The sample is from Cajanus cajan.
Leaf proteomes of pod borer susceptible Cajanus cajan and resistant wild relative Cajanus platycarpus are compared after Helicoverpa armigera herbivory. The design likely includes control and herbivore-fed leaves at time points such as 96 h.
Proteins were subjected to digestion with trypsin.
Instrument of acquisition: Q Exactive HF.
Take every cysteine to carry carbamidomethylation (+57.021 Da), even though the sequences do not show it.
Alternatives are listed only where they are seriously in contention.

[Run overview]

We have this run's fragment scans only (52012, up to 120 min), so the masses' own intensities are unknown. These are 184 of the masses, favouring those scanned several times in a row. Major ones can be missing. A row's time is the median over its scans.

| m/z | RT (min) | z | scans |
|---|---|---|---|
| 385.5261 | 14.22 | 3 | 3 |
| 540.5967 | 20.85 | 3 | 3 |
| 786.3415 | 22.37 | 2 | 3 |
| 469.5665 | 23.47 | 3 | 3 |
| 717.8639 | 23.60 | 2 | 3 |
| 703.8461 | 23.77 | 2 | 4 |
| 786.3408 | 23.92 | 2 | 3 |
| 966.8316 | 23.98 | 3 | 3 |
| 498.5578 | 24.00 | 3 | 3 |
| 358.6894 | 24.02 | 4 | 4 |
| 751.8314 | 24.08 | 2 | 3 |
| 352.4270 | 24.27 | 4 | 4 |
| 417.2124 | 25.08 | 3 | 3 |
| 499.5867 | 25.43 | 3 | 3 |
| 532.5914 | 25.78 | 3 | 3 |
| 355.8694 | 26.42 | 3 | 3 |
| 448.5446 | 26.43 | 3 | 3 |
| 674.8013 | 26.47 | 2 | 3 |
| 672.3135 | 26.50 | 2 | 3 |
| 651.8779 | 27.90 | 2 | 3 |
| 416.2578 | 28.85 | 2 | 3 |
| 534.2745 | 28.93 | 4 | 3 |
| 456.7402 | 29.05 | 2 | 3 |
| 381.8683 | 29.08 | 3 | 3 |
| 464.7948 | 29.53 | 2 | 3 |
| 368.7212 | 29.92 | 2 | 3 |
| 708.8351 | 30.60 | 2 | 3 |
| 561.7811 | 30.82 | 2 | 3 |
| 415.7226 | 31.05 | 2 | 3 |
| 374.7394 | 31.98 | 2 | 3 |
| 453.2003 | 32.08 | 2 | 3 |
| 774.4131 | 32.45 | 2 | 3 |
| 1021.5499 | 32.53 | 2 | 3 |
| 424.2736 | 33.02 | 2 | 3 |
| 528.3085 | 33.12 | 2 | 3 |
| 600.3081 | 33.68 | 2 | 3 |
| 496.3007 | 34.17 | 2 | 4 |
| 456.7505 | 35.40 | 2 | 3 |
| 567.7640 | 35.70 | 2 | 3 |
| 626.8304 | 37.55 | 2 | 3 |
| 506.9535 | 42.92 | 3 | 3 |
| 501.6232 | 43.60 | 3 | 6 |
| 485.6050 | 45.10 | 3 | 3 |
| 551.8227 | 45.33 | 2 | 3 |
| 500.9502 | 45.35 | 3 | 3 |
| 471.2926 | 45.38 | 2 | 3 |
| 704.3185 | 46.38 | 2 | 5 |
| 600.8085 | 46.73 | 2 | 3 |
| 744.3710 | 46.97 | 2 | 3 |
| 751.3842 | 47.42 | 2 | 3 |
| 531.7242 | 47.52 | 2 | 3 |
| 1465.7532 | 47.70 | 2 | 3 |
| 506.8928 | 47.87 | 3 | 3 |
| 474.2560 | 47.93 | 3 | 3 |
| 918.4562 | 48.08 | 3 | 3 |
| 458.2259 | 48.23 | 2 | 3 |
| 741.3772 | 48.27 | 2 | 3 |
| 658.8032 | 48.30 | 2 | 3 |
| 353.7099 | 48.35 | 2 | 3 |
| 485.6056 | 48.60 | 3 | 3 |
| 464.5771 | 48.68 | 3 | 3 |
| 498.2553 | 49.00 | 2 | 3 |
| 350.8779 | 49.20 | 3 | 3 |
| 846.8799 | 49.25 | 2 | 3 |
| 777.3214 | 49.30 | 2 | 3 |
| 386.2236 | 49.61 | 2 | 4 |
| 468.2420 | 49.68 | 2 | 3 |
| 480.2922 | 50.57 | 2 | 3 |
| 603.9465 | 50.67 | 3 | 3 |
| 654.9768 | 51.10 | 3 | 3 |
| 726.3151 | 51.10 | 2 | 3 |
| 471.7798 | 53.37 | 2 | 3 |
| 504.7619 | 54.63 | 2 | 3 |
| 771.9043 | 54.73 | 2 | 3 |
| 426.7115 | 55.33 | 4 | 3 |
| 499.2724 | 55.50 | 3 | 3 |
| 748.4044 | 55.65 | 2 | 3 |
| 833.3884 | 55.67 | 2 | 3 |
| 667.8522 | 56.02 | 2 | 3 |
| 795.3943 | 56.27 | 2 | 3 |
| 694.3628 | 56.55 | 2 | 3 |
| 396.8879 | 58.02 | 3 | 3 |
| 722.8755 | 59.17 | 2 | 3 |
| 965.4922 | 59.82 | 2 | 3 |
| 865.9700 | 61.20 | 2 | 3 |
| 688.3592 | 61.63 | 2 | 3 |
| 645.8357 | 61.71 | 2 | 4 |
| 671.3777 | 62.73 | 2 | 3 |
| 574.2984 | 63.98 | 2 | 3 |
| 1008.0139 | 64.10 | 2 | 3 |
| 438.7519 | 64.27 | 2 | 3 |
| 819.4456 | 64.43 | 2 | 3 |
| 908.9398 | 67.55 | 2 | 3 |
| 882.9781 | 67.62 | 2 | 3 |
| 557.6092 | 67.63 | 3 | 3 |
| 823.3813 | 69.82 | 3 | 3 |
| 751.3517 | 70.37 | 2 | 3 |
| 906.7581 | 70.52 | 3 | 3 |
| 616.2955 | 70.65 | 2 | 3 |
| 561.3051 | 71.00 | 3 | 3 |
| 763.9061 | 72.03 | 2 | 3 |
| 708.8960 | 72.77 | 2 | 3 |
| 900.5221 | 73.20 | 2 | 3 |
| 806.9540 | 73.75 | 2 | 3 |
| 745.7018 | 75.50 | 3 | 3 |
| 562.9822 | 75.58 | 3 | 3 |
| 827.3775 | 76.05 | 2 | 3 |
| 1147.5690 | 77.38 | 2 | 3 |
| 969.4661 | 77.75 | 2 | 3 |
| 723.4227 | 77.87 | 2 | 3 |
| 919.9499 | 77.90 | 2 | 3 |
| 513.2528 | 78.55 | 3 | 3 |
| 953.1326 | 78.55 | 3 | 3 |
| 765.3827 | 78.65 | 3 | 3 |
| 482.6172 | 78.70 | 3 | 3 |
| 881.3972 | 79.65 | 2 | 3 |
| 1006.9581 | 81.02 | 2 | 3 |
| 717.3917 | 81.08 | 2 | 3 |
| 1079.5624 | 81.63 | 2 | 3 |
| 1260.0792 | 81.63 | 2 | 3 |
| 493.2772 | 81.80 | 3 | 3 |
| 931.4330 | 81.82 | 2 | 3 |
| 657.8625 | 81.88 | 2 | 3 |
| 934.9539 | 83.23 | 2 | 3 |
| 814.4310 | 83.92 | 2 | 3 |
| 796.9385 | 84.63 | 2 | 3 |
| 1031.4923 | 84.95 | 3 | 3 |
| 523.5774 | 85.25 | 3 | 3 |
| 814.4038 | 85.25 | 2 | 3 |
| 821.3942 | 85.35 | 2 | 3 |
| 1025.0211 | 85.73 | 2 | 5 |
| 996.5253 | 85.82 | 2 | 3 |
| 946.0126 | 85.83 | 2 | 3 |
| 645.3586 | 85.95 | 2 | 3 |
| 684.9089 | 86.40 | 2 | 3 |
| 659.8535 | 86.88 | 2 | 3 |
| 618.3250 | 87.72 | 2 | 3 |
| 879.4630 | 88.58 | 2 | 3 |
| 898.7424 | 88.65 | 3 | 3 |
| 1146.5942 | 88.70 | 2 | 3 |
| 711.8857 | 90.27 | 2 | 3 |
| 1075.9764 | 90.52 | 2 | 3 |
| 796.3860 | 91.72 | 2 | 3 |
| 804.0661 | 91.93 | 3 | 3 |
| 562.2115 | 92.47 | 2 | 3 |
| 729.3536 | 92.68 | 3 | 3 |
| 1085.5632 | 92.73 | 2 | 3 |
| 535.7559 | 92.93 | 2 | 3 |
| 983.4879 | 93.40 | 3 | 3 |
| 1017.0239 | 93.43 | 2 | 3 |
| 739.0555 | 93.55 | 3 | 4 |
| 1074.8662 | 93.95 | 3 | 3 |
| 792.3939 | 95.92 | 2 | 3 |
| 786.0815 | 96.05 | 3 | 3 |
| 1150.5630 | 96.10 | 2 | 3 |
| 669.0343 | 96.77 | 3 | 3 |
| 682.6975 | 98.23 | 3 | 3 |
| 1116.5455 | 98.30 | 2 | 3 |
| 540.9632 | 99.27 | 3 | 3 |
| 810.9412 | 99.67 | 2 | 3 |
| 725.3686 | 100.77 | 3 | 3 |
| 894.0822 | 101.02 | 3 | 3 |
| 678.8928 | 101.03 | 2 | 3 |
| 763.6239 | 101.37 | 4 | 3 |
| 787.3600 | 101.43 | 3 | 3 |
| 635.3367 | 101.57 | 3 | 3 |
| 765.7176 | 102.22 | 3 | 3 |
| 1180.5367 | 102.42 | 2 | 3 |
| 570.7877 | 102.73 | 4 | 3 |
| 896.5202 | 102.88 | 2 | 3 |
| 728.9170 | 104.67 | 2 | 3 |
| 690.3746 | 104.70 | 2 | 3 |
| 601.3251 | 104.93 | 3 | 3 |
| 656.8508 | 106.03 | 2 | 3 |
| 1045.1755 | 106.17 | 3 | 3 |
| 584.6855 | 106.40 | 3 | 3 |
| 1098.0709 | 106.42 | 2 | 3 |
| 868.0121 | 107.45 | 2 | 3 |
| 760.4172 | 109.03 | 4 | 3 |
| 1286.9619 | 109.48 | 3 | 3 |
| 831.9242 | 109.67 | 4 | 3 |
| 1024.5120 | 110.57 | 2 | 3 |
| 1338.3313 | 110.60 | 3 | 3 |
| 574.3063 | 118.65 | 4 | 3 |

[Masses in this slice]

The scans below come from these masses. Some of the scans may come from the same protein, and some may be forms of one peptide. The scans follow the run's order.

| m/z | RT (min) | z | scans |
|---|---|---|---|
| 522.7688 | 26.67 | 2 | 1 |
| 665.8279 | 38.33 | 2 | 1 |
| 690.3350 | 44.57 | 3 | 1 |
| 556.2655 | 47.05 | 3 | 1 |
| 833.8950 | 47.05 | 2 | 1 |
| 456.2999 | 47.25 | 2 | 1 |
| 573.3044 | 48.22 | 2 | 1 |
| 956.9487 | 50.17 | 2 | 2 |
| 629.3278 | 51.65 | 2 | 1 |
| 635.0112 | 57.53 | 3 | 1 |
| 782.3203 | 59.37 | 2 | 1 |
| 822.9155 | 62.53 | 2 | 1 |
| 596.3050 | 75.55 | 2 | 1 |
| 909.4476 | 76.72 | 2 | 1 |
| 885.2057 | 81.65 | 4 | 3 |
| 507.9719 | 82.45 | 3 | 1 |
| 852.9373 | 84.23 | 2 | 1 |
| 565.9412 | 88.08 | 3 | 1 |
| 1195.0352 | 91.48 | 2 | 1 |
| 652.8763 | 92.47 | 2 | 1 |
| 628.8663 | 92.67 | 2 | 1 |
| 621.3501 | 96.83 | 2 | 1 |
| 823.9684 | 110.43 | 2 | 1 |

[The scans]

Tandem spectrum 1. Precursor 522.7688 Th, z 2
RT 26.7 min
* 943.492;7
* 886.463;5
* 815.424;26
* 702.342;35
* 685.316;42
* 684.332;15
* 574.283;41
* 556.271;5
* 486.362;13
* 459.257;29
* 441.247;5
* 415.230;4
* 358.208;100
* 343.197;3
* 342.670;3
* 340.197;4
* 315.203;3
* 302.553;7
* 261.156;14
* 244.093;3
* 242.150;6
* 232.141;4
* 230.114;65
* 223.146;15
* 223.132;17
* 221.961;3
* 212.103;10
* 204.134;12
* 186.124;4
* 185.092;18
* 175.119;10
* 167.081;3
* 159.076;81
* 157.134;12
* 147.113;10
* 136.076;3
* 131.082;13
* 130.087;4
Fragment assignments: [(130.087, "y1-NH3"), (131.082, "a2"), (147.113, "y1"), (159.076, "b2"), (186.124, "y2-H2O"), (204.134, "y2"), (212.103, "b3-H2O"), (230.114, "b3"), (242.150, "LQ internal"), (244.093, "QD internal"), (261.156, "y3"), (315.203, "a4"), (340.197, "y4-H2O"), (342.670, "y7-H2O²⁺"), (343.197, "b4"), (358.208, "y4"), (441.247, "y5-H2O"), (459.257, "y5"), (556.271, "y6-H2O"), (574.283, "y6"), (684.332, "y7-H2O"), (685.316, "y7-NH3"), (702.342, "y7"), (815.424, "y8"), (886.463, "y9"), (943.492, "y10")]
Top hit: TGALQDTPGGK
Probability correct: 0.99
Other possibilities: nothing close
From: NAD(P)-binding domain-containing protein (KK1_018244, A0A151T9F5)

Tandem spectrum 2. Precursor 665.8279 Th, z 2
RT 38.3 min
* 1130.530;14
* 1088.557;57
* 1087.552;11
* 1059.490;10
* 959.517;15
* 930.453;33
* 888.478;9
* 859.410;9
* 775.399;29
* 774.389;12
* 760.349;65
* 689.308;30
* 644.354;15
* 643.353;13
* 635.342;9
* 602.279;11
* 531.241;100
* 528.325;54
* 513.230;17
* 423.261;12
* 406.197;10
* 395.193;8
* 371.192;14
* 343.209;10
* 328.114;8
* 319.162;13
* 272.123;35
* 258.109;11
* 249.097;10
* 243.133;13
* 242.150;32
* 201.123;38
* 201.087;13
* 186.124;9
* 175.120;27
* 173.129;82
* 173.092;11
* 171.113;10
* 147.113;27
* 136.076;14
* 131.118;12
Fragment assignments: [(147.113, "y1"), (171.113, "VA internal"), (173.092, "AE-CO internal"), (173.129, "a2"), (186.124, "y2-H2O"), (201.087, "AE internal"), (201.123, "b2"), (242.150, "AVA internal"), (272.123, "AEA internal"), (319.162, "y3"), (328.114, "PDN(deam) internal"), (371.192, "VAEA internal"), (513.230, "y5-H2O"), (531.241, "y5"), (602.279, "y6"), (689.308, "y7"), (760.349, "y8"), (859.410, "y9"), (930.453, "y10"), (1059.490, "y11"), (1130.530, "y12")]
Top hit: TVAEAVASAPDN(deam)GK
Probability correct: 0.98
Other possibilities: nothing close
From: Pectinesterase (KK1_013734, A0A151TK85)

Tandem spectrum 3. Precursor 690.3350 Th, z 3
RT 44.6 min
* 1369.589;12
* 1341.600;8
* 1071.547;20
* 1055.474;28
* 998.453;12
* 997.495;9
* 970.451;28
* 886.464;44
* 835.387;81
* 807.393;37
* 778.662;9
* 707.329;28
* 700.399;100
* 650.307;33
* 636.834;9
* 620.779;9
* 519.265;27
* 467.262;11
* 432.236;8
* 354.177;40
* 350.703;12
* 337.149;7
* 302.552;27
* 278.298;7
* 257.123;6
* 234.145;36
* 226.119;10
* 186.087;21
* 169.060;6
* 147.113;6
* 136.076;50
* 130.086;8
Fragment assignments: [(130.086, "y1-NH3"), (136.076, "Imm-Y"), (147.113, "y1"), (186.087, "GQ internal"), (226.119, "PQ internal"), (234.145, "y2"), (257.123, "QQ internal"), (350.703, "y6²⁺"), (354.177, "PQQ internal"), (432.236, "b3"), (467.262, "PQQI internal"), (519.265, "b4"), (620.779, "b11²⁺"), (650.307, "b5"), (700.399, "y6"), (707.329, "b6"), (807.393, "a7"), (835.387, "b7"), (886.464, "y8"), (970.451, "a8"), (997.495, "y9-NH3"), (998.453, "b8"), (1055.474, "b9"), (1071.547, "y10"), (1341.600, "a12"), (1369.589, "b12")]
Top hit: RFQSMGQYGQGEPQQISK
Probability correct: 0.99
Other possibilities: nothing close
From: LOW protein: ammonium transporter 1-like protein (KK1_007198, A0A151U5G1)

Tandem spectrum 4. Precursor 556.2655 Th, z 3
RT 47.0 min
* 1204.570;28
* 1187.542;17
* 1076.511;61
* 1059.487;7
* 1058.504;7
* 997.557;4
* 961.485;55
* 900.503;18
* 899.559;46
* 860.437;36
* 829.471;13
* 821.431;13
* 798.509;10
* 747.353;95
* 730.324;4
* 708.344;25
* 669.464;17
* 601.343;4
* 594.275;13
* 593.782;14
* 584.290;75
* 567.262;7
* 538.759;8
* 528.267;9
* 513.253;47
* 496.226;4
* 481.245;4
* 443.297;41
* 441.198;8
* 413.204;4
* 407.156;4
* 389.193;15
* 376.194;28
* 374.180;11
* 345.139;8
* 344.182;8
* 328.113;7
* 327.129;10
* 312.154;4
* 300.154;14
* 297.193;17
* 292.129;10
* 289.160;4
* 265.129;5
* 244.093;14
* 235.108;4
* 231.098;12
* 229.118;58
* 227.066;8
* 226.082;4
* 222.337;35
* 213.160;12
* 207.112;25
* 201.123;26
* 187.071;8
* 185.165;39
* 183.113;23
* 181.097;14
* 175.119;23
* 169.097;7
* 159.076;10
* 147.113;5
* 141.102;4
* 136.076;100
Fragment assignments: [(136.076, "Imm-Y"), (159.076, "DA-CO internal"), (175.119, "y1"), (187.071, "DA internal"), (201.123, "a2"), (207.112, "AY-CO internal"), (229.118, "b2"), (235.108, "AY internal"), (244.093, "QD internal"), (289.160, "y2"), (292.129, "YQ internal"), (300.154, "b3"), (327.129, "QDT-H2O internal"), (345.139, "QDT internal"), (374.180, "y6²⁺"), (376.194, "y3"), (407.156, "YQD internal"), (481.245, "y8²⁺"), (496.226, "y4-NH3"), (513.253, "y4"), (538.759, "y9²⁺"), (567.262, "y5-NH3"), (584.290, "y5"), (593.782, "y10-H2O²⁺"), (594.275, "y10-NH3²⁺"), (730.324, "y6-NH3"), (747.353, "y6"), (860.437, "y7"), (961.485, "y8"), (1058.504, "y9-H2O"), (1059.487, "y9-NH3"), (1076.511, "y9"), (1187.542, "y10-NH3"), (1204.570, "y10")]
Top hit: IDAYQDTLYAHSNR
Probability correct: 0.99
Other possibilities: nothing close
From: Pectinesterase (KK1_013734, A0A151TK85)
Probable second peptide in the scan: IVTEILPAKK (2+), giving y1 147.113, b2 213.160, y4 443.297, y6 669.464, y7 798.509, y8 899.559

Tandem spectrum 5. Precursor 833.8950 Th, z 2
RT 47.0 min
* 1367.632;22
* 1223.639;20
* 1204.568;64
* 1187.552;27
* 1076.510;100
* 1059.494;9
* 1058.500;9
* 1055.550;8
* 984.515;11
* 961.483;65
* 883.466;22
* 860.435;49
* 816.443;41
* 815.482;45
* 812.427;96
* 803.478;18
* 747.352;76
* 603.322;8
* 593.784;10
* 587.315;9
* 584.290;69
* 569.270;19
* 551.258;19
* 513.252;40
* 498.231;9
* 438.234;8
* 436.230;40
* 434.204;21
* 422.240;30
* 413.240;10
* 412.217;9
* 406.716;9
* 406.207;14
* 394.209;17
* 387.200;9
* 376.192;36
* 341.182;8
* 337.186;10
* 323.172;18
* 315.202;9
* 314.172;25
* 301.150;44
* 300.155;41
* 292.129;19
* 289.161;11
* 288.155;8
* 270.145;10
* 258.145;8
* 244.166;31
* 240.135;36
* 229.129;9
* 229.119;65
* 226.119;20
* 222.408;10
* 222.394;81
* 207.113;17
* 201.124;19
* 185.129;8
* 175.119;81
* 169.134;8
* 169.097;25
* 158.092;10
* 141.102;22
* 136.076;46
The same neutral mass as scan 4, at another charge and at about the same time. Recurring here: that scan's y3, y4, y5, y6, y7, y8, y9 and y10.
Fragment assignments: [(136.076, "Imm-Y"), (158.092, "y1-NH3"), (175.119, "y1"), (201.124, "a2"), (229.119, "b2"), (289.161, "y2"), (292.129, "YQ internal"), (300.155, "b3"), (376.192, "y3"), (513.252, "y4"), (584.290, "y5"), (593.784, "y10-H2O²⁺"), (747.352, "y6"), (860.435, "y7"), (961.483, "y8"), (1058.500, "y9-H2O"), (1059.494, "y9-NH3"), (1076.510, "y9"), (1187.552, "y10-NH3"), (1204.568, "y10"), (1367.632, "y11")]
Top hit: IDAYQDTLYAHSNR
Probability correct: 0.99
Other possibilities: nothing close
From: Pectinesterase (KK1_013734, A0A151TK85)

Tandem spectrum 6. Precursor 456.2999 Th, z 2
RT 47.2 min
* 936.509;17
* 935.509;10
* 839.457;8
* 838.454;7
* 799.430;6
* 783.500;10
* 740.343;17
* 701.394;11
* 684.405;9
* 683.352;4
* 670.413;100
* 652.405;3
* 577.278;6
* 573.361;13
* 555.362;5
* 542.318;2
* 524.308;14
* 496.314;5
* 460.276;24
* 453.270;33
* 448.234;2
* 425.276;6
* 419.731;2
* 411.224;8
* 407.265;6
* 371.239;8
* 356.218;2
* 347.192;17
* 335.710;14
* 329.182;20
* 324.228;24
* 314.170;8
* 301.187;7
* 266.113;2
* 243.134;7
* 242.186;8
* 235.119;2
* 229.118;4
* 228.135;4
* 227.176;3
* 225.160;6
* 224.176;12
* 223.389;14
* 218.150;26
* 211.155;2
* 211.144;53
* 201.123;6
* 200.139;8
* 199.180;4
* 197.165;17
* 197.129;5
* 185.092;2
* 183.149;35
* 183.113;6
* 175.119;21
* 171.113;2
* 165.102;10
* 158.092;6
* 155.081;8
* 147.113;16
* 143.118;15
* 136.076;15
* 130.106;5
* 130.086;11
Fragment assignments: [(130.086, "y1-NH3"), (147.113, "y1"), (200.139, "y2-H2O"), (201.123, "y2-NH3"), (218.150, "y2"), (224.176, "b2-H2O"), (225.160, "b2-NH3"), (242.186, "b2"), (314.170, "IEA internal"), (324.228, "LPL internal"), (329.182, "y3-H2O"), (335.710, "y6²⁺"), (347.192, "y3"), (356.218, "LIE internal"), (453.270, "PLIE internal"), (460.276, "y4"), (524.308, "PLIEA internal"), (573.361, "y5"), (652.405, "y6-H2O"), (670.413, "y6"), (783.500, "y7")]
Top hit: KLPLIEAK
Probability correct: 0.99
Other possibilities: nothing close
From: LOW protein: ammonium transporter 1-like protein (KK1_007198, A0A151U5G1)

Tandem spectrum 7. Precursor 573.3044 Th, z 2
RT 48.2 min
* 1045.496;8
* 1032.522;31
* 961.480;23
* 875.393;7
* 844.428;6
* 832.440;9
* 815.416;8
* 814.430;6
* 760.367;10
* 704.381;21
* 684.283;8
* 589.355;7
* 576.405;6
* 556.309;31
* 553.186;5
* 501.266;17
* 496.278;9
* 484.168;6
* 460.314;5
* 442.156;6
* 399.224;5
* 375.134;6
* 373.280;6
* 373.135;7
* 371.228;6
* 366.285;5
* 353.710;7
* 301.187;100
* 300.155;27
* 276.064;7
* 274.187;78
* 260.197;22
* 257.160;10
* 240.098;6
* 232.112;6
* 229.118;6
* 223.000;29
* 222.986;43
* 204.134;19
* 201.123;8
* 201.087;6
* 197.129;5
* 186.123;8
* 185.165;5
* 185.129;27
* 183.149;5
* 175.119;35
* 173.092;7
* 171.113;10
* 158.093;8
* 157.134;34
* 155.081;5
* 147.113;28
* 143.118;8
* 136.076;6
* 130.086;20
Fragment assignments: [(130.086, "y1-NH3"), (147.113, "y1"), (157.134, "a2"), (185.129, "b2"), (260.197, "y2"), (373.135, "EQD internal"), (373.280, "y3"), (460.314, "y4"), (589.355, "y5"), (704.381, "y6"), (814.430, "y7-H2O"), (815.416, "y7-NH3"), (832.440, "y7"), (961.480, "y8"), (1032.522, "y9")]
Top hit: LAEQDESILK
Probability correct: 0.99
Other possibilities: nothing close
From: NAD(P)-binding domain-containing protein (KK1_018244, A0A151T9F5)
Probable second peptide in the scan: VGLDCVAEPGK (2+), giving y2 204.134, y3 301.187, y5 501.266, y7 760.367, y8 875.393, y10 1045.496

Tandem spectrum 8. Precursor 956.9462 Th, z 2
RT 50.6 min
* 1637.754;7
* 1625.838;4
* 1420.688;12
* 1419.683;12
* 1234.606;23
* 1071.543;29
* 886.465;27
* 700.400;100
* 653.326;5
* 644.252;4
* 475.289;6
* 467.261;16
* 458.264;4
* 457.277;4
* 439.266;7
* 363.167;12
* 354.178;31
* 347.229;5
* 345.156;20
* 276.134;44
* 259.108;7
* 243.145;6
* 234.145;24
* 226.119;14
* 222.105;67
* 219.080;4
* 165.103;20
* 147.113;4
Against scan 3, this peptide measures about 156.11 Da lighter. Recurring here: scan 3's y1, y2, y6, y8 and y10. Shifted by that mass: scan 3's b3 to 276.134 (b2 here), b4 to 363.167 (b3 here).
Fragment assignments: [(147.113, "y1"), (219.080, "SM internal"), (226.119, "PQ internal"), (234.145, "y2"), (259.108, "b2-NH3"), (276.134, "b2"), (345.156, "b3-H2O"), (347.229, "y3"), (354.178, "PQQ internal"), (363.167, "b3"), (457.277, "y4-H2O"), (458.264, "y4-NH3"), (467.261, "PQQI internal"), (475.289, "y4"), (700.400, "y6"), (886.465, "y8"), (1071.543, "y10"), (1234.606, "y11"), (1419.683, "y13"), (1420.688, "y13+i"), (1637.754, "y15")]
Top hit: FQSMGQYGQGEPQQISK
Probability correct: 0.99
Other possibilities: nothing close
From: LOW protein: ammonium transporter 1-like protein (KK1_007198, A0A151U5G1)

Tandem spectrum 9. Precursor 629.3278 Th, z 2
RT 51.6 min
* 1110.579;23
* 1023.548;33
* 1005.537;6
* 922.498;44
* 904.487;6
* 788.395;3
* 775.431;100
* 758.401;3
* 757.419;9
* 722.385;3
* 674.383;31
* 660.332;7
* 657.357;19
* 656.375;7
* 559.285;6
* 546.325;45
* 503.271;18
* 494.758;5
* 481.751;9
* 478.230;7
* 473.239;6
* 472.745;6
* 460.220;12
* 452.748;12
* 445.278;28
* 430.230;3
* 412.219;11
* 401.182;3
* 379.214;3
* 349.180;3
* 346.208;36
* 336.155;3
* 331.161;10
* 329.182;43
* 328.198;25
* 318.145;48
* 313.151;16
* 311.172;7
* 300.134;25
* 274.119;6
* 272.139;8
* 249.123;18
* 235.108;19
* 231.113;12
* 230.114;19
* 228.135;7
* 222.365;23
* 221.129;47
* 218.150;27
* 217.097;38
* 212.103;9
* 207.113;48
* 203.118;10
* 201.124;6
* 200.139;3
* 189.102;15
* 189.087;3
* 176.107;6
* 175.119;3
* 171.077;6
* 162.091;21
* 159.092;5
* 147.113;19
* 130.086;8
Fragment assignments: [(130.086, "y1-NH3"), (147.113, "y1"), (171.077, "ST-H2O internal"), (189.087, "ST internal"), (200.139, "y2-H2O"), (201.124, "y2-NH3"), (207.113, "a2"), (212.103, "TQ-H2O internal"), (217.097, "b2-H2O"), (218.150, "y2"), (221.129, "TF-CO internal"), (228.135, "VQ internal"), (230.114, "TQ internal"), (231.113, "TF-H2O internal"), (235.108, "b2"), (249.123, "TF internal"), (313.151, "TQT-H2O internal"), (318.145, "b3-H2O"), (328.198, "y3-H2O"), (329.182, "y3-NH3"), (331.161, "TQT internal"), (336.155, "b3"), (346.208, "y3"), (379.214, "y7-H2O²⁺"), (430.230, "TQTV internal"), (445.278, "y4"), (452.748, "y8-H2O²⁺"), (478.230, "TFTQ internal"), (503.271, "y9-H2O²⁺"), (546.325, "y5"), (656.375, "y6-H2O"), (657.357, "y6-NH3"), (674.383, "y6"), (757.419, "y7-H2O"), (758.401, "y7-NH3"), (775.431, "y7"), (904.487, "y8-H2O"), (922.498, "y8"), (1005.537, "y9-H2O"), (1023.548, "y9"), (1110.579, "y10")]
Top hit: FSTFTQTVQAK
Probability correct: 0.99
Other possibilities: nothing close
From: Acidic mammalian chitinase (KK1_027530, A0A151S7C5)

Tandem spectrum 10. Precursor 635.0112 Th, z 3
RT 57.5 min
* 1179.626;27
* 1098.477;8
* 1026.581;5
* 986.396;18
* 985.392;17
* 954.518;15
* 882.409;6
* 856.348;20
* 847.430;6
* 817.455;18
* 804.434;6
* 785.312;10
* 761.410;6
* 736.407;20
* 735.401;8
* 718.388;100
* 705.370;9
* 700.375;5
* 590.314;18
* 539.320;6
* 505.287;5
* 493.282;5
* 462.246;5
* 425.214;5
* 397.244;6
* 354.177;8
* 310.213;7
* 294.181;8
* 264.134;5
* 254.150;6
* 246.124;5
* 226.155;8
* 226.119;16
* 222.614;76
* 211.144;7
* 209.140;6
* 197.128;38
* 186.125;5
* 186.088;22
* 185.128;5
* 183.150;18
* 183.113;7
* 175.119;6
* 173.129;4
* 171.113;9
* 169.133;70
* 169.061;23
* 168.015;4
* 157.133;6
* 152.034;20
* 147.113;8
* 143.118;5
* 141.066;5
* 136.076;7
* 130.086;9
Fragment assignments: [(130.086, "y1-NH3"), (147.113, "y1"), (169.061, "b2-NH3"), (183.113, "y3²⁺"), (186.088, "b2"), (294.181, "y2"), (310.213, "PVL internal"), (354.177, "PQQ internal"), (397.244, "PVLS internal"), (425.214, "PQQA internal"), (462.246, "PQHV internal"), (493.282, "y4"), (539.320, "PVLSAA internal"), (590.314, "y10²⁺"), (718.388, "y6"), (761.410, "y14²⁺"), (804.434, "b9-NH3"), (817.455, "y7"), (954.518, "y8"), (1179.626, "y10")]
Top hit: GQPVLSAAPQHVPQQAFK
Probability correct: 0.99
Other possibilities: nothing close
From: G3BP-like protein (KK1_016945, A0A151T5T7)

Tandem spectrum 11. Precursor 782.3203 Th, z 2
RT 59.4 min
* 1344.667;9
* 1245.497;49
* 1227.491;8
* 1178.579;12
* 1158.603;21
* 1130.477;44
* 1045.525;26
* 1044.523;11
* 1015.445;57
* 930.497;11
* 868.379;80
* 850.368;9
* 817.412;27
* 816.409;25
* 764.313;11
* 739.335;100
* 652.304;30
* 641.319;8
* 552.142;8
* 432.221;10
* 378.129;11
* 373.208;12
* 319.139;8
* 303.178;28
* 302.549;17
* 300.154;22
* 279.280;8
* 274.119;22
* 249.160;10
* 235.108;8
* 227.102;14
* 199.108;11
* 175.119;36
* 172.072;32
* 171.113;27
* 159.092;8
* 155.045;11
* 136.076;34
Fragment assignments: [(136.076, "Imm-Y"), (155.045, "b2-NH3"), (172.072, "b2"), (175.119, "y1"), (303.178, "y2"), (319.139, "b3"), (378.129, "FDD internal"), (432.221, "y3"), (652.304, "y5"), (739.335, "y6"), (850.368, "y7-H2O"), (868.379, "y7"), (1015.445, "y8"), (1130.477, "y9"), (1227.491, "y10-H2O"), (1245.497, "y10")]
Top hit: GNFDDFESGYEQR
Probability correct: 0.99
Other possibilities: nothing close
From: ABC transporter F family member 4 (KK1_017797, A0A151T847)

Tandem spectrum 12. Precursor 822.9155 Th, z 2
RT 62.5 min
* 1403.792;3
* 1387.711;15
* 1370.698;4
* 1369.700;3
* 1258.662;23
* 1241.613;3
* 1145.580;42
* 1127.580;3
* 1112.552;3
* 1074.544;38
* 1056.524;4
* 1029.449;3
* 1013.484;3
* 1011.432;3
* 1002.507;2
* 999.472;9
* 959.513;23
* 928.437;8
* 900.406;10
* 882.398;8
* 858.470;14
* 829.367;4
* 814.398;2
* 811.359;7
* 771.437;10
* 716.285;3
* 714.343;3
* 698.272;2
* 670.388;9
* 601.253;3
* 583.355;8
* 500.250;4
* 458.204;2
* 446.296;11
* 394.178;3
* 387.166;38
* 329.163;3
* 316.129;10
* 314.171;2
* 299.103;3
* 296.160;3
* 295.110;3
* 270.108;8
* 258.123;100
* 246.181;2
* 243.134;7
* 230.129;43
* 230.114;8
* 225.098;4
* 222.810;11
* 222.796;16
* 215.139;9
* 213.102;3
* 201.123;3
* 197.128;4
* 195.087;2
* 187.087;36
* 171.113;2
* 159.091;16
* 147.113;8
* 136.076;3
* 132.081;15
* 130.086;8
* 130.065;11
Fragment assignments: [(130.086, "y1-NH3"), (147.113, "y1"), (159.091, "Imm-W"), (201.123, "SL internal"), (215.139, "EL-CO internal"), (225.098, "SH internal"), (230.129, "a2"), (243.134, "EL internal"), (246.181, "y2"), (258.123, "b2"), (296.160, "ELA-H2O internal"), (314.171, "ELA internal"), (316.129, "WE internal"), (387.166, "b3"), (446.296, "y4"), (500.250, "b4"), (583.355, "y5"), (670.388, "y6"), (771.437, "y7"), (814.398, "precursor-NH3²⁺"), (858.470, "y8"), (959.513, "y9"), (1056.524, "y10-H2O"), (1074.544, "y10"), (1145.580, "y11"), (1258.662, "y12"), (1369.700, "y13-H2O"), (1370.698, "y13-H2O+i"), (1387.711, "y13")]
Top hit: AWELADTSTSHSLVK
Probability correct: 0.99
Other possibilities: nothing close
From: LOW protein: ammonium transporter 1-like protein (KK1_007198, A0A151U5G1)

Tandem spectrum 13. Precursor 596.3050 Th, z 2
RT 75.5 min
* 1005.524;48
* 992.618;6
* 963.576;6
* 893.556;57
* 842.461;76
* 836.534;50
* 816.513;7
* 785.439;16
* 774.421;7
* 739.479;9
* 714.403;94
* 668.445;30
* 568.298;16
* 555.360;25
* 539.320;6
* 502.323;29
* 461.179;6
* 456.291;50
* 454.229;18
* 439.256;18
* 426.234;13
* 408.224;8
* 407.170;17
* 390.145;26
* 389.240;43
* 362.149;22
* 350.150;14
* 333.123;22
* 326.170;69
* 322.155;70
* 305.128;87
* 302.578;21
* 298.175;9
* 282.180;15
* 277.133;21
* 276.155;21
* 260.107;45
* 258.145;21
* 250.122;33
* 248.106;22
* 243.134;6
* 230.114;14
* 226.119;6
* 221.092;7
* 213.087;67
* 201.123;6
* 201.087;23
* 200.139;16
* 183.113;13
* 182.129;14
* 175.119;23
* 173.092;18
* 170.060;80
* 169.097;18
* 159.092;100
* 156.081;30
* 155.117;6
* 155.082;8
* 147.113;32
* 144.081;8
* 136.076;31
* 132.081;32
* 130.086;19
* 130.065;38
Fragment assignments: [(130.086, "y1-NH3"), (136.076, "Imm-Y"), (147.113, "y1"), (159.092, "Imm-W"), (226.119, "GAP internal"), (258.145, "y2-H2O"), (276.155, "y2"), (322.155, "a2"), (326.170, "PDI internal"), (350.150, "b2"), (389.240, "y3"), (407.170, "b3"), (439.256, "PDIL internal"), (502.323, "y4"), (568.298, "PDILE internal"), (714.403, "y6"), (785.439, "y7"), (842.461, "y8"), (1005.524, "y9")]
Top hit: WYGAPDILEK
Probability correct: 0.99
Other possibilities: nothing close
From: NAD(P)-binding domain-containing protein (KK1_018244, A0A151T9F5)
Probable second peptide in the scan: EAVGPALVPALR (2+), giving y1 175.119, b2 201.087, b5 454.229, y4 456.291, y5 555.360, y6 668.445, y7 739.479, y8 836.534, y9 893.556, y10 992.618

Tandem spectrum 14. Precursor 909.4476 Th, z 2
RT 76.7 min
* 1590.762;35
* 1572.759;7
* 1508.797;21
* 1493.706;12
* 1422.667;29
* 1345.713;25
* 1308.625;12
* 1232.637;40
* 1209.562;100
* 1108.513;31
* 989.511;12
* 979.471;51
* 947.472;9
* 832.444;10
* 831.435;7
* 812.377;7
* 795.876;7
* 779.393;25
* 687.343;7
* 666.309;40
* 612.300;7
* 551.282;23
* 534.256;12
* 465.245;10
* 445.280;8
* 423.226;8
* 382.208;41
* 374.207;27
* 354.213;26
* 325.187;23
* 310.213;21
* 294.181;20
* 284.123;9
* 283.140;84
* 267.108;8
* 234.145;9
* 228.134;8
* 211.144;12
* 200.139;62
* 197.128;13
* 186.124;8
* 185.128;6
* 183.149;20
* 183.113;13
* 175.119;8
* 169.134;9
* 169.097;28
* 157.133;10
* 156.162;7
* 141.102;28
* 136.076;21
Fragment assignments: [(141.102, "PA-CO internal"), (169.097, "PA internal"), (183.149, "LP-CO internal"), (200.139, "a2"), (211.144, "LP internal"), (228.134, "b2"), (283.140, "PAN internal"), (294.181, "y2"), (325.187, "b3"), (382.208, "PANV internal"), (423.226, "y3"), (534.256, "y4-NH3"), (551.282, "y4"), (612.300, "PANVTE internal"), (666.309, "y5"), (779.393, "y6"), (979.471, "y8"), (1108.513, "y9"), (1209.562, "y10"), (1308.625, "y11"), (1422.667, "y12"), (1493.706, "y13"), (1572.759, "y14-H2O"), (1590.762, "y14")]
Top hit: NLPANVTEAEIDQEFK
Probability correct: 0.99
Other possibilities: nothing close
From: G3BP-like protein (KK1_016945, A0A151T5T7)
Probable second peptide in the scan: VPLYIGSVEEVEKVEK (2+), giving b2 197.128, b3 310.213, y8 989.511, y11 1232.637, y12 1345.713

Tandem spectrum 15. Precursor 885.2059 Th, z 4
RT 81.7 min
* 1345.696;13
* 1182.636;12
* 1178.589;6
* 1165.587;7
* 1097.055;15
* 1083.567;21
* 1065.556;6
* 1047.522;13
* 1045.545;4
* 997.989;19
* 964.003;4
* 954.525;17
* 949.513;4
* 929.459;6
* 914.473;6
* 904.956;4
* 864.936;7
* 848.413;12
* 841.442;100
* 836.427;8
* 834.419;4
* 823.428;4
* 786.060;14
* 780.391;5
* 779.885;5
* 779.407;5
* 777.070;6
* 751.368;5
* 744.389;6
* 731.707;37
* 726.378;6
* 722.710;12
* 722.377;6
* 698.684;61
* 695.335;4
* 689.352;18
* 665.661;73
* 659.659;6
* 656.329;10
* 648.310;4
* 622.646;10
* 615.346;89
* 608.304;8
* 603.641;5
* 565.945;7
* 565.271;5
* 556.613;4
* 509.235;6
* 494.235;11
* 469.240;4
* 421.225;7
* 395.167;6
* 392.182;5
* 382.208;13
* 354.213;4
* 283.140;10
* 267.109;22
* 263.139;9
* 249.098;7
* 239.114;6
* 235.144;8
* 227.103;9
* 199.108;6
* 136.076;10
Fragment assignments: -
Top hit: unassigned

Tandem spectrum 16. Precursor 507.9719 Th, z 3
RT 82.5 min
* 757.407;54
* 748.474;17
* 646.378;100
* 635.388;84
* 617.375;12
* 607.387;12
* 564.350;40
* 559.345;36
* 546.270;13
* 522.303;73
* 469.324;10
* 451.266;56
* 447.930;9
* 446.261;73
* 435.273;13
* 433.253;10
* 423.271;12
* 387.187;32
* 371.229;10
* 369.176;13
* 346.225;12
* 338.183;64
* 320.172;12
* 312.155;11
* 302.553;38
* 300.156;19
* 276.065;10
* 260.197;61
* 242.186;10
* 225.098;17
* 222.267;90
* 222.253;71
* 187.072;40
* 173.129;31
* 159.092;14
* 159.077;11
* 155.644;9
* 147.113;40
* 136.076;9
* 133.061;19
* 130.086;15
Fragment assignments: [(130.086, "y1-NH3"), (147.113, "y1"), (159.077, "GE-CO internal"), (173.129, "a2"), (187.072, "GE internal"), (225.098, "SH internal"), (242.186, "y2-H2O"), (260.197, "y2"), (300.156, "LGE internal"), (320.172, "b3-H2O"), (338.183, "b3"), (371.229, "y3-H2O"), (387.187, "SLGE internal"), (423.271, "a4"), (433.253, "b4-H2O"), (435.273, "HLLA internal"), (446.261, "y4"), (451.266, "b4"), (559.345, "y5"), (564.350, "b5"), (617.375, "b6-H2O"), (635.388, "b6"), (646.378, "y6"), (748.474, "b7"), (757.407, "y7-NH3")]
Top hit: ISHLLALQSLGELK
Probability correct: 0.99
Other possibilities: nothing close
From: Leucoanthocyanidin reductase (KK1_049977, A0A151UDH2)

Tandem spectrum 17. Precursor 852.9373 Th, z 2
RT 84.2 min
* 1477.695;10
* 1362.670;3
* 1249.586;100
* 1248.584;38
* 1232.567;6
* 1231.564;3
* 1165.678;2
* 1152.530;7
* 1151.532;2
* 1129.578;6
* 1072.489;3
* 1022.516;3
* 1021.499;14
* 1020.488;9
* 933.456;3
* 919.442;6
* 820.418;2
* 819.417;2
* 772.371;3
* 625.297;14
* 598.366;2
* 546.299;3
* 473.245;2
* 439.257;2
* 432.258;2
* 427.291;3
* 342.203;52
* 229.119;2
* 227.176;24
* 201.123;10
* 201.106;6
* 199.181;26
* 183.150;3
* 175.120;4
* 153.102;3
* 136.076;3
Fragment assignments: -
Top hit: no reliable match

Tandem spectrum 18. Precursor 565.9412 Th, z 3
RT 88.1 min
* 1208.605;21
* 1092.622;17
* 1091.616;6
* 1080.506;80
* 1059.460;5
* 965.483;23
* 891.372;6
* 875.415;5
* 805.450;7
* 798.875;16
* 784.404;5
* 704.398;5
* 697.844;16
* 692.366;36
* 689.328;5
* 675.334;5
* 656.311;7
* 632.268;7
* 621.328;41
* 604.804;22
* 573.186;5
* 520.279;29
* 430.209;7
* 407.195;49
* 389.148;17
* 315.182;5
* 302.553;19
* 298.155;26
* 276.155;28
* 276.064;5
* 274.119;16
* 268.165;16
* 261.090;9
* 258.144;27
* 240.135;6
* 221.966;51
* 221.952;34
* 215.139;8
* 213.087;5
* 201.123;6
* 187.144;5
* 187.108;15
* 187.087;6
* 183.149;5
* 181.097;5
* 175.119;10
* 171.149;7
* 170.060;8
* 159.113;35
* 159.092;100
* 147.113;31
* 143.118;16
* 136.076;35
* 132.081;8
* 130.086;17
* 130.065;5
Fragment assignments: [(130.086, "y1-NH3"), (147.113, "y1"), (159.092, "Imm-W"), (159.113, "a2"), (187.108, "b2"), (187.144, "TL-CO internal"), (215.139, "TL internal"), (258.144, "y2-H2O"), (261.090, "ME internal"), (276.064, "DC internal"), (276.155, "y2"), (315.182, "WK internal"), (389.148, "SDW internal"), (407.195, "y3"), (430.209, "DWK internal"), (520.279, "y4"), (604.804, "y10²⁺"), (621.328, "y5"), (675.334, "y6-NH3"), (689.328, "y11-NH3²⁺"), (692.366, "y6"), (697.844, "y11²⁺"), (798.875, "y13²⁺"), (805.450, "y7"), (891.372, "b7"), (965.483, "y8"), (1080.506, "y9"), (1208.605, "y10")]
Top hit: VSDWKDCLATLMEK
Probability correct: 0.99
Other possibilities: nothing close
From: NAD(P)-binding domain-containing protein (KK1_018244, A0A151T9F5)

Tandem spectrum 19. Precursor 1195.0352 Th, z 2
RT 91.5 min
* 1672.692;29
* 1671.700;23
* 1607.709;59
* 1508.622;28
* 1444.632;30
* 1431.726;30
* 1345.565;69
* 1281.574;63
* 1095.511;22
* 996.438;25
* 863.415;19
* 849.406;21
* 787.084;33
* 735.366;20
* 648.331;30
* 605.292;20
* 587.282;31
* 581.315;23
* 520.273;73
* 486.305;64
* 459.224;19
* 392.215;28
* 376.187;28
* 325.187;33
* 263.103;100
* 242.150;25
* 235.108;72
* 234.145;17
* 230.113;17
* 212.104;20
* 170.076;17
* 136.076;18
Fragment assignments: -
Top hit: not identified

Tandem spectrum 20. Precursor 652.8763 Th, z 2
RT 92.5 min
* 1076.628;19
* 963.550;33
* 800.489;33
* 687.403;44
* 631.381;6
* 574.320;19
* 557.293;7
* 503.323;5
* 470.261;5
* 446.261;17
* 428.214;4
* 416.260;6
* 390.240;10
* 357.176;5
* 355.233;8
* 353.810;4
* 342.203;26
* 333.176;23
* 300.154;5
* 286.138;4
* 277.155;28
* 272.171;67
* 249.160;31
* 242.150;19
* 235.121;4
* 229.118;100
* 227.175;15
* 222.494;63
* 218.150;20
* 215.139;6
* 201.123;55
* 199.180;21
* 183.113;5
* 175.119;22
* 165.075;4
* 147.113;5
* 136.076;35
Fragment assignments: [(136.076, "Imm-Y"), (147.113, "y1"), (199.180, "LL-CO internal"), (201.123, "a2"), (218.150, "y2"), (227.175, "LL internal"), (229.118, "b2"), (242.150, "LQ internal"), (249.160, "LY-CO internal"), (277.155, "LY internal"), (300.154, "IDA internal"), (333.176, "y3"), (342.203, "b3"), (355.233, "LLQ internal"), (357.176, "QID internal"), (390.240, "LYL internal"), (428.214, "QIDA internal"), (446.261, "y4"), (470.261, "LQID internal"), (503.323, "LYLL internal"), (557.293, "y5-NH3"), (574.320, "y5"), (687.403, "y6"), (800.489, "y7"), (963.550, "y8"), (1076.628, "y9")]
Top hit: VELYLLQIDAK
Probability correct: 0.99
Other possibilities: nothing close
From: DUF952 domain-containing protein (KK1_011021, A0A151TXK3)

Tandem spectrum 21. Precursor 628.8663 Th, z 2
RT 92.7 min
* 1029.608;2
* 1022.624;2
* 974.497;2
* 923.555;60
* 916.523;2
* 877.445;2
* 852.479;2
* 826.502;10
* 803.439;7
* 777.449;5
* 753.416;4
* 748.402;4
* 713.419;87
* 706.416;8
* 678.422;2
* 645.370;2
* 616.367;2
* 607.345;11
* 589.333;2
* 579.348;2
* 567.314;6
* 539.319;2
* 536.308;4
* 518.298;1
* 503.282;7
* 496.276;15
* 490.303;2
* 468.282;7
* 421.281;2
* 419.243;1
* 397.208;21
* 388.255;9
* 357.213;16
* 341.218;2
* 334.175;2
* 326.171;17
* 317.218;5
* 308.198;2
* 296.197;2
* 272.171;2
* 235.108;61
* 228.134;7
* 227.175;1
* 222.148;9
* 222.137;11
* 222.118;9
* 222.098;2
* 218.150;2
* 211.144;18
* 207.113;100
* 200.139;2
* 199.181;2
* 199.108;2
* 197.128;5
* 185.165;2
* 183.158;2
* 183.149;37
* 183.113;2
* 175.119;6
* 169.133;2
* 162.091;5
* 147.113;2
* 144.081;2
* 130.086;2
Fragment assignments: [(130.086, "y1-NH3"), (147.113, "y1"), (169.133, "VP-CO internal"), (183.149, "PL-CO internal"), (197.128, "VP internal"), (200.139, "y2-H2O"), (207.113, "a2"), (211.144, "PL internal"), (218.150, "y2"), (235.108, "b2"), (308.198, "PLP internal"), (317.218, "y3"), (326.171, "PLD internal"), (334.175, "b3"), (357.213, "y7²⁺"), (388.255, "y4"), (397.208, "PLDA internal"), (421.281, "PLPL internal"), (496.276, "PLDAV internal"), (503.282, "y5"), (536.308, "PLPLD internal"), (567.314, "PLDAVA internal"), (607.345, "PLPLDA internal"), (616.367, "y6"), (713.419, "y7"), (826.502, "y8"), (923.555, "y9"), (1022.624, "y10")]
Top hit: SFVPLPLDAVAK
Probability correct: 0.99
Other possibilities: nothing close
From: DUF952 domain-containing protein (KK1_011021, A0A151TXK3)
Probable second peptide in the scan: LNLLSAVSGLNR (2+), giving y1 175.119, b2 228.134, b3 341.218, y6 645.370, y8 803.439, y9 916.523, y10 1029.608

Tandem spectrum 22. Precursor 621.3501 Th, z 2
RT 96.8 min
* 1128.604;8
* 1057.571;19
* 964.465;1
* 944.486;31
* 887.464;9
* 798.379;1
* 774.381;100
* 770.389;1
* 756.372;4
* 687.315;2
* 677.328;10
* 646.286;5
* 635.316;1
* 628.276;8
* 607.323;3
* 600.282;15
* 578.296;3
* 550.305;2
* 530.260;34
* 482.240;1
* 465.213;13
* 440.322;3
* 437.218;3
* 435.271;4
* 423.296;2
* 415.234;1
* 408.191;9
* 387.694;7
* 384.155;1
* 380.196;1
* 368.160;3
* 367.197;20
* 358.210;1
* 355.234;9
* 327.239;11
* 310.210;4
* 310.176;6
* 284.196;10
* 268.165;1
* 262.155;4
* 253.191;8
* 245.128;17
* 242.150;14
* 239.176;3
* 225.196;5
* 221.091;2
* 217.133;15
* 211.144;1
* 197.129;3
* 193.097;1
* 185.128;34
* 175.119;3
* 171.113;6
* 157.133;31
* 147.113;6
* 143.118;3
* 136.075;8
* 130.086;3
Fragment assignments: [(130.086, "y1-NH3"), (136.075, "Imm-Y"), (143.118, "LG-CO internal"), (147.113, "y1"), (157.133, "a2"), (171.113, "LG internal"), (185.128, "b2"), (193.097, "YG-CO internal"), (211.144, "LP internal"), (217.133, "PF-CO internal"), (221.091, "YG internal"), (242.150, "ALG internal"), (245.128, "PF internal"), (268.165, "GLP internal"), (284.196, "LGL internal"), (310.176, "y2"), (327.239, "a4"), (355.234, "b4"), (358.210, "LPF internal"), (367.197, "y3"), (368.160, "FYG internal"), (384.155, "YGY internal"), (387.694, "y6²⁺"), (408.191, "PFY internal"), (415.234, "GLPF internal"), (465.213, "PFYG internal"), (530.260, "y4"), (628.276, "PFYGY internal"), (677.328, "y5"), (774.381, "y6"), (887.464, "y7"), (944.486, "y8"), (1057.571, "y9"), (1128.604, "y10")]
Top hit: LALGLPFYGYK
Probability correct: 0.99
Other possibilities: nothing close
From: Acidic mammalian chitinase (KK1_027530, A0A151S7C5)

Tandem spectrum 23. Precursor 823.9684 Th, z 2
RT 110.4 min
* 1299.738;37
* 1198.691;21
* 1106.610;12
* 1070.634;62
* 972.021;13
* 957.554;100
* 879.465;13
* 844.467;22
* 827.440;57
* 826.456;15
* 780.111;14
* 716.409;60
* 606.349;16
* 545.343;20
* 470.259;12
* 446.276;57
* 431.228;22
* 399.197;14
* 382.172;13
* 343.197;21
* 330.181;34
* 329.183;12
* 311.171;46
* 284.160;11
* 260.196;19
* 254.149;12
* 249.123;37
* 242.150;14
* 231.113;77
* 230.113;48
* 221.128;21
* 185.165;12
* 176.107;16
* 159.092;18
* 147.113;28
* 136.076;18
Fragment assignments: [(147.113, "y1"), (159.092, "Imm-W"), (221.128, "a2"), (230.113, "TQ internal"), (231.113, "b2-H2O"), (242.150, "QL internal"), (249.123, "b2"), (260.196, "y2"), (311.171, "VTQ-H2O internal"), (329.183, "VTQ internal"), (330.181, "b3-H2O"), (343.197, "TQL internal"), (399.197, "QGNV internal"), (431.228, "b4-H2O"), (446.276, "y3"), (545.343, "y4"), (716.409, "y6"), (827.440, "y7-NH3"), (844.467, "y7"), (957.554, "y8"), (1070.634, "y9"), (1198.691, "y10"), (1299.738, "y11")]
Top hit: FTVTQLIQGNVWLK
Probability correct: 0.99
Other possibilities: nothing close
From: Pectinesterase (KK1_013734, A0A151TK85)

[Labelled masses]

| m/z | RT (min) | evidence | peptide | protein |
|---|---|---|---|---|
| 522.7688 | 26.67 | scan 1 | TGALQDTPGGK | NAD(P)-binding domain-containing protein (A0A151T9F5) |
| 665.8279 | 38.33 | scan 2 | TVAEAVASAPDN(deam)GK | Pectinesterase (A0A151TK85) |
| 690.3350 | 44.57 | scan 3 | RFQSMGQYGQGEPQQISK | LOW protein: ammonium transporter 1-like protein (A0A151U5G1) |
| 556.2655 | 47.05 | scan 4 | IDAYQDTLYAHSNR | Pectinesterase (A0A151TK85) |
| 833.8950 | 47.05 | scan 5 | IDAYQDTLYAHSNR | Pectinesterase (A0A151TK85) |
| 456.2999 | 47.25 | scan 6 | KLPLIEAK | LOW protein: ammonium transporter 1-like protein (A0A151U5G1) |
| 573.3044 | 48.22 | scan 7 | LAEQDESILK | NAD(P)-binding domain-containing protein (A0A151T9F5) |
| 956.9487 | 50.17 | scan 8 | FQSMGQYGQGEPQQISK | LOW protein: ammonium transporter 1-like protein (A0A151U5G1) |
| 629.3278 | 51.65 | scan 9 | FSTFTQTVQAK | Acidic mammalian chitinase (A0A151S7C5) |
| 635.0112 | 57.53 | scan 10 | GQPVLSAAPQHVPQQAFK | G3BP-like protein (A0A151T5T7) |
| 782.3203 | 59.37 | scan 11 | GNFDDFESGYEQR | ABC transporter F family member 4 (A0A151T847) |
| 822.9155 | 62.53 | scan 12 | AWELADTSTSHSLVK | LOW protein: ammonium transporter 1-like protein (A0A151U5G1) |
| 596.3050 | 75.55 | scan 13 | WYGAPDILEK | NAD(P)-binding domain-containing protein (A0A151T9F5) |
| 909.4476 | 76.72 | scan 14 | NLPANVTEAEIDQEFK | G3BP-like protein (A0A151T5T7) |
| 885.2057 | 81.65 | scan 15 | not assigned | - |
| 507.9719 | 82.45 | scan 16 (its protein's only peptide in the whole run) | ISHLLALQSLGELK | Leucoanthocyanidin reductase (A0A151UDH2) (rests on one peptide) |
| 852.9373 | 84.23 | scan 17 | not assigned | - |
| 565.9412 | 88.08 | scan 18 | VSDWKDCLATLMEK | NAD(P)-binding domain-containing protein (A0A151T9F5) |
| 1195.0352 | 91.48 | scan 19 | not assigned | - |
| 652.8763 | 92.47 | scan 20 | VELYLLQIDAK | DUF952 domain-containing protein (A0A151TXK3) |
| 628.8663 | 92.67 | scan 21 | SFVPLPLDAVAK | DUF952 domain-containing protein (A0A151TXK3) |
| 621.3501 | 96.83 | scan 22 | LALGLPFYGYK | Acidic mammalian chitinase (A0A151S7C5) |
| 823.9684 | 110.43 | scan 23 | FTVTQLIQGNVWLK | Pectinesterase (A0A151TK85) |

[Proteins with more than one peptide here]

- Scans 1, 7, 13 and 18: 4 peptides of NAD(P)-binding domain-containing protein (KK1_018244, A0A151T9F5). These scans cover residues 75-84, 195-204, 215-225 and 272-285 of its 291 residues.
- Scans 2, 4, 5 and 23: 3 peptides of Pectinesterase (KK1_013734, A0A151TK85). These scans cover residues 252-265, 362-375 and 529-542 of its 552 residues.
- Scans 3, 6, 8 and 12: 4 peptides of LOW protein: ammonium transporter 1-like protein (KK1_007198, A0A151U5G1). These scans cover residues 127-149 and 168-185 of its 305 residues.
- Scans 9 and 22: 2 peptides of Acidic mammalian chitinase (KK1_027530, A0A151S7C5). These scans cover residues 76-86 and 256-266 of its 366 residues.
- Scans 10 and 14: 2 peptides of G3BP-like protein (KK1_016945, A0A151T5T7). These scans cover residues 211-228 and 281-296 of its 409 residues.
- Scans 20 and 21: 2 peptides of DUF952 domain-containing protein (KK1_011021, A0A151TXK3). These scans cover residues 56-66 and 92-103 of its 120 residues.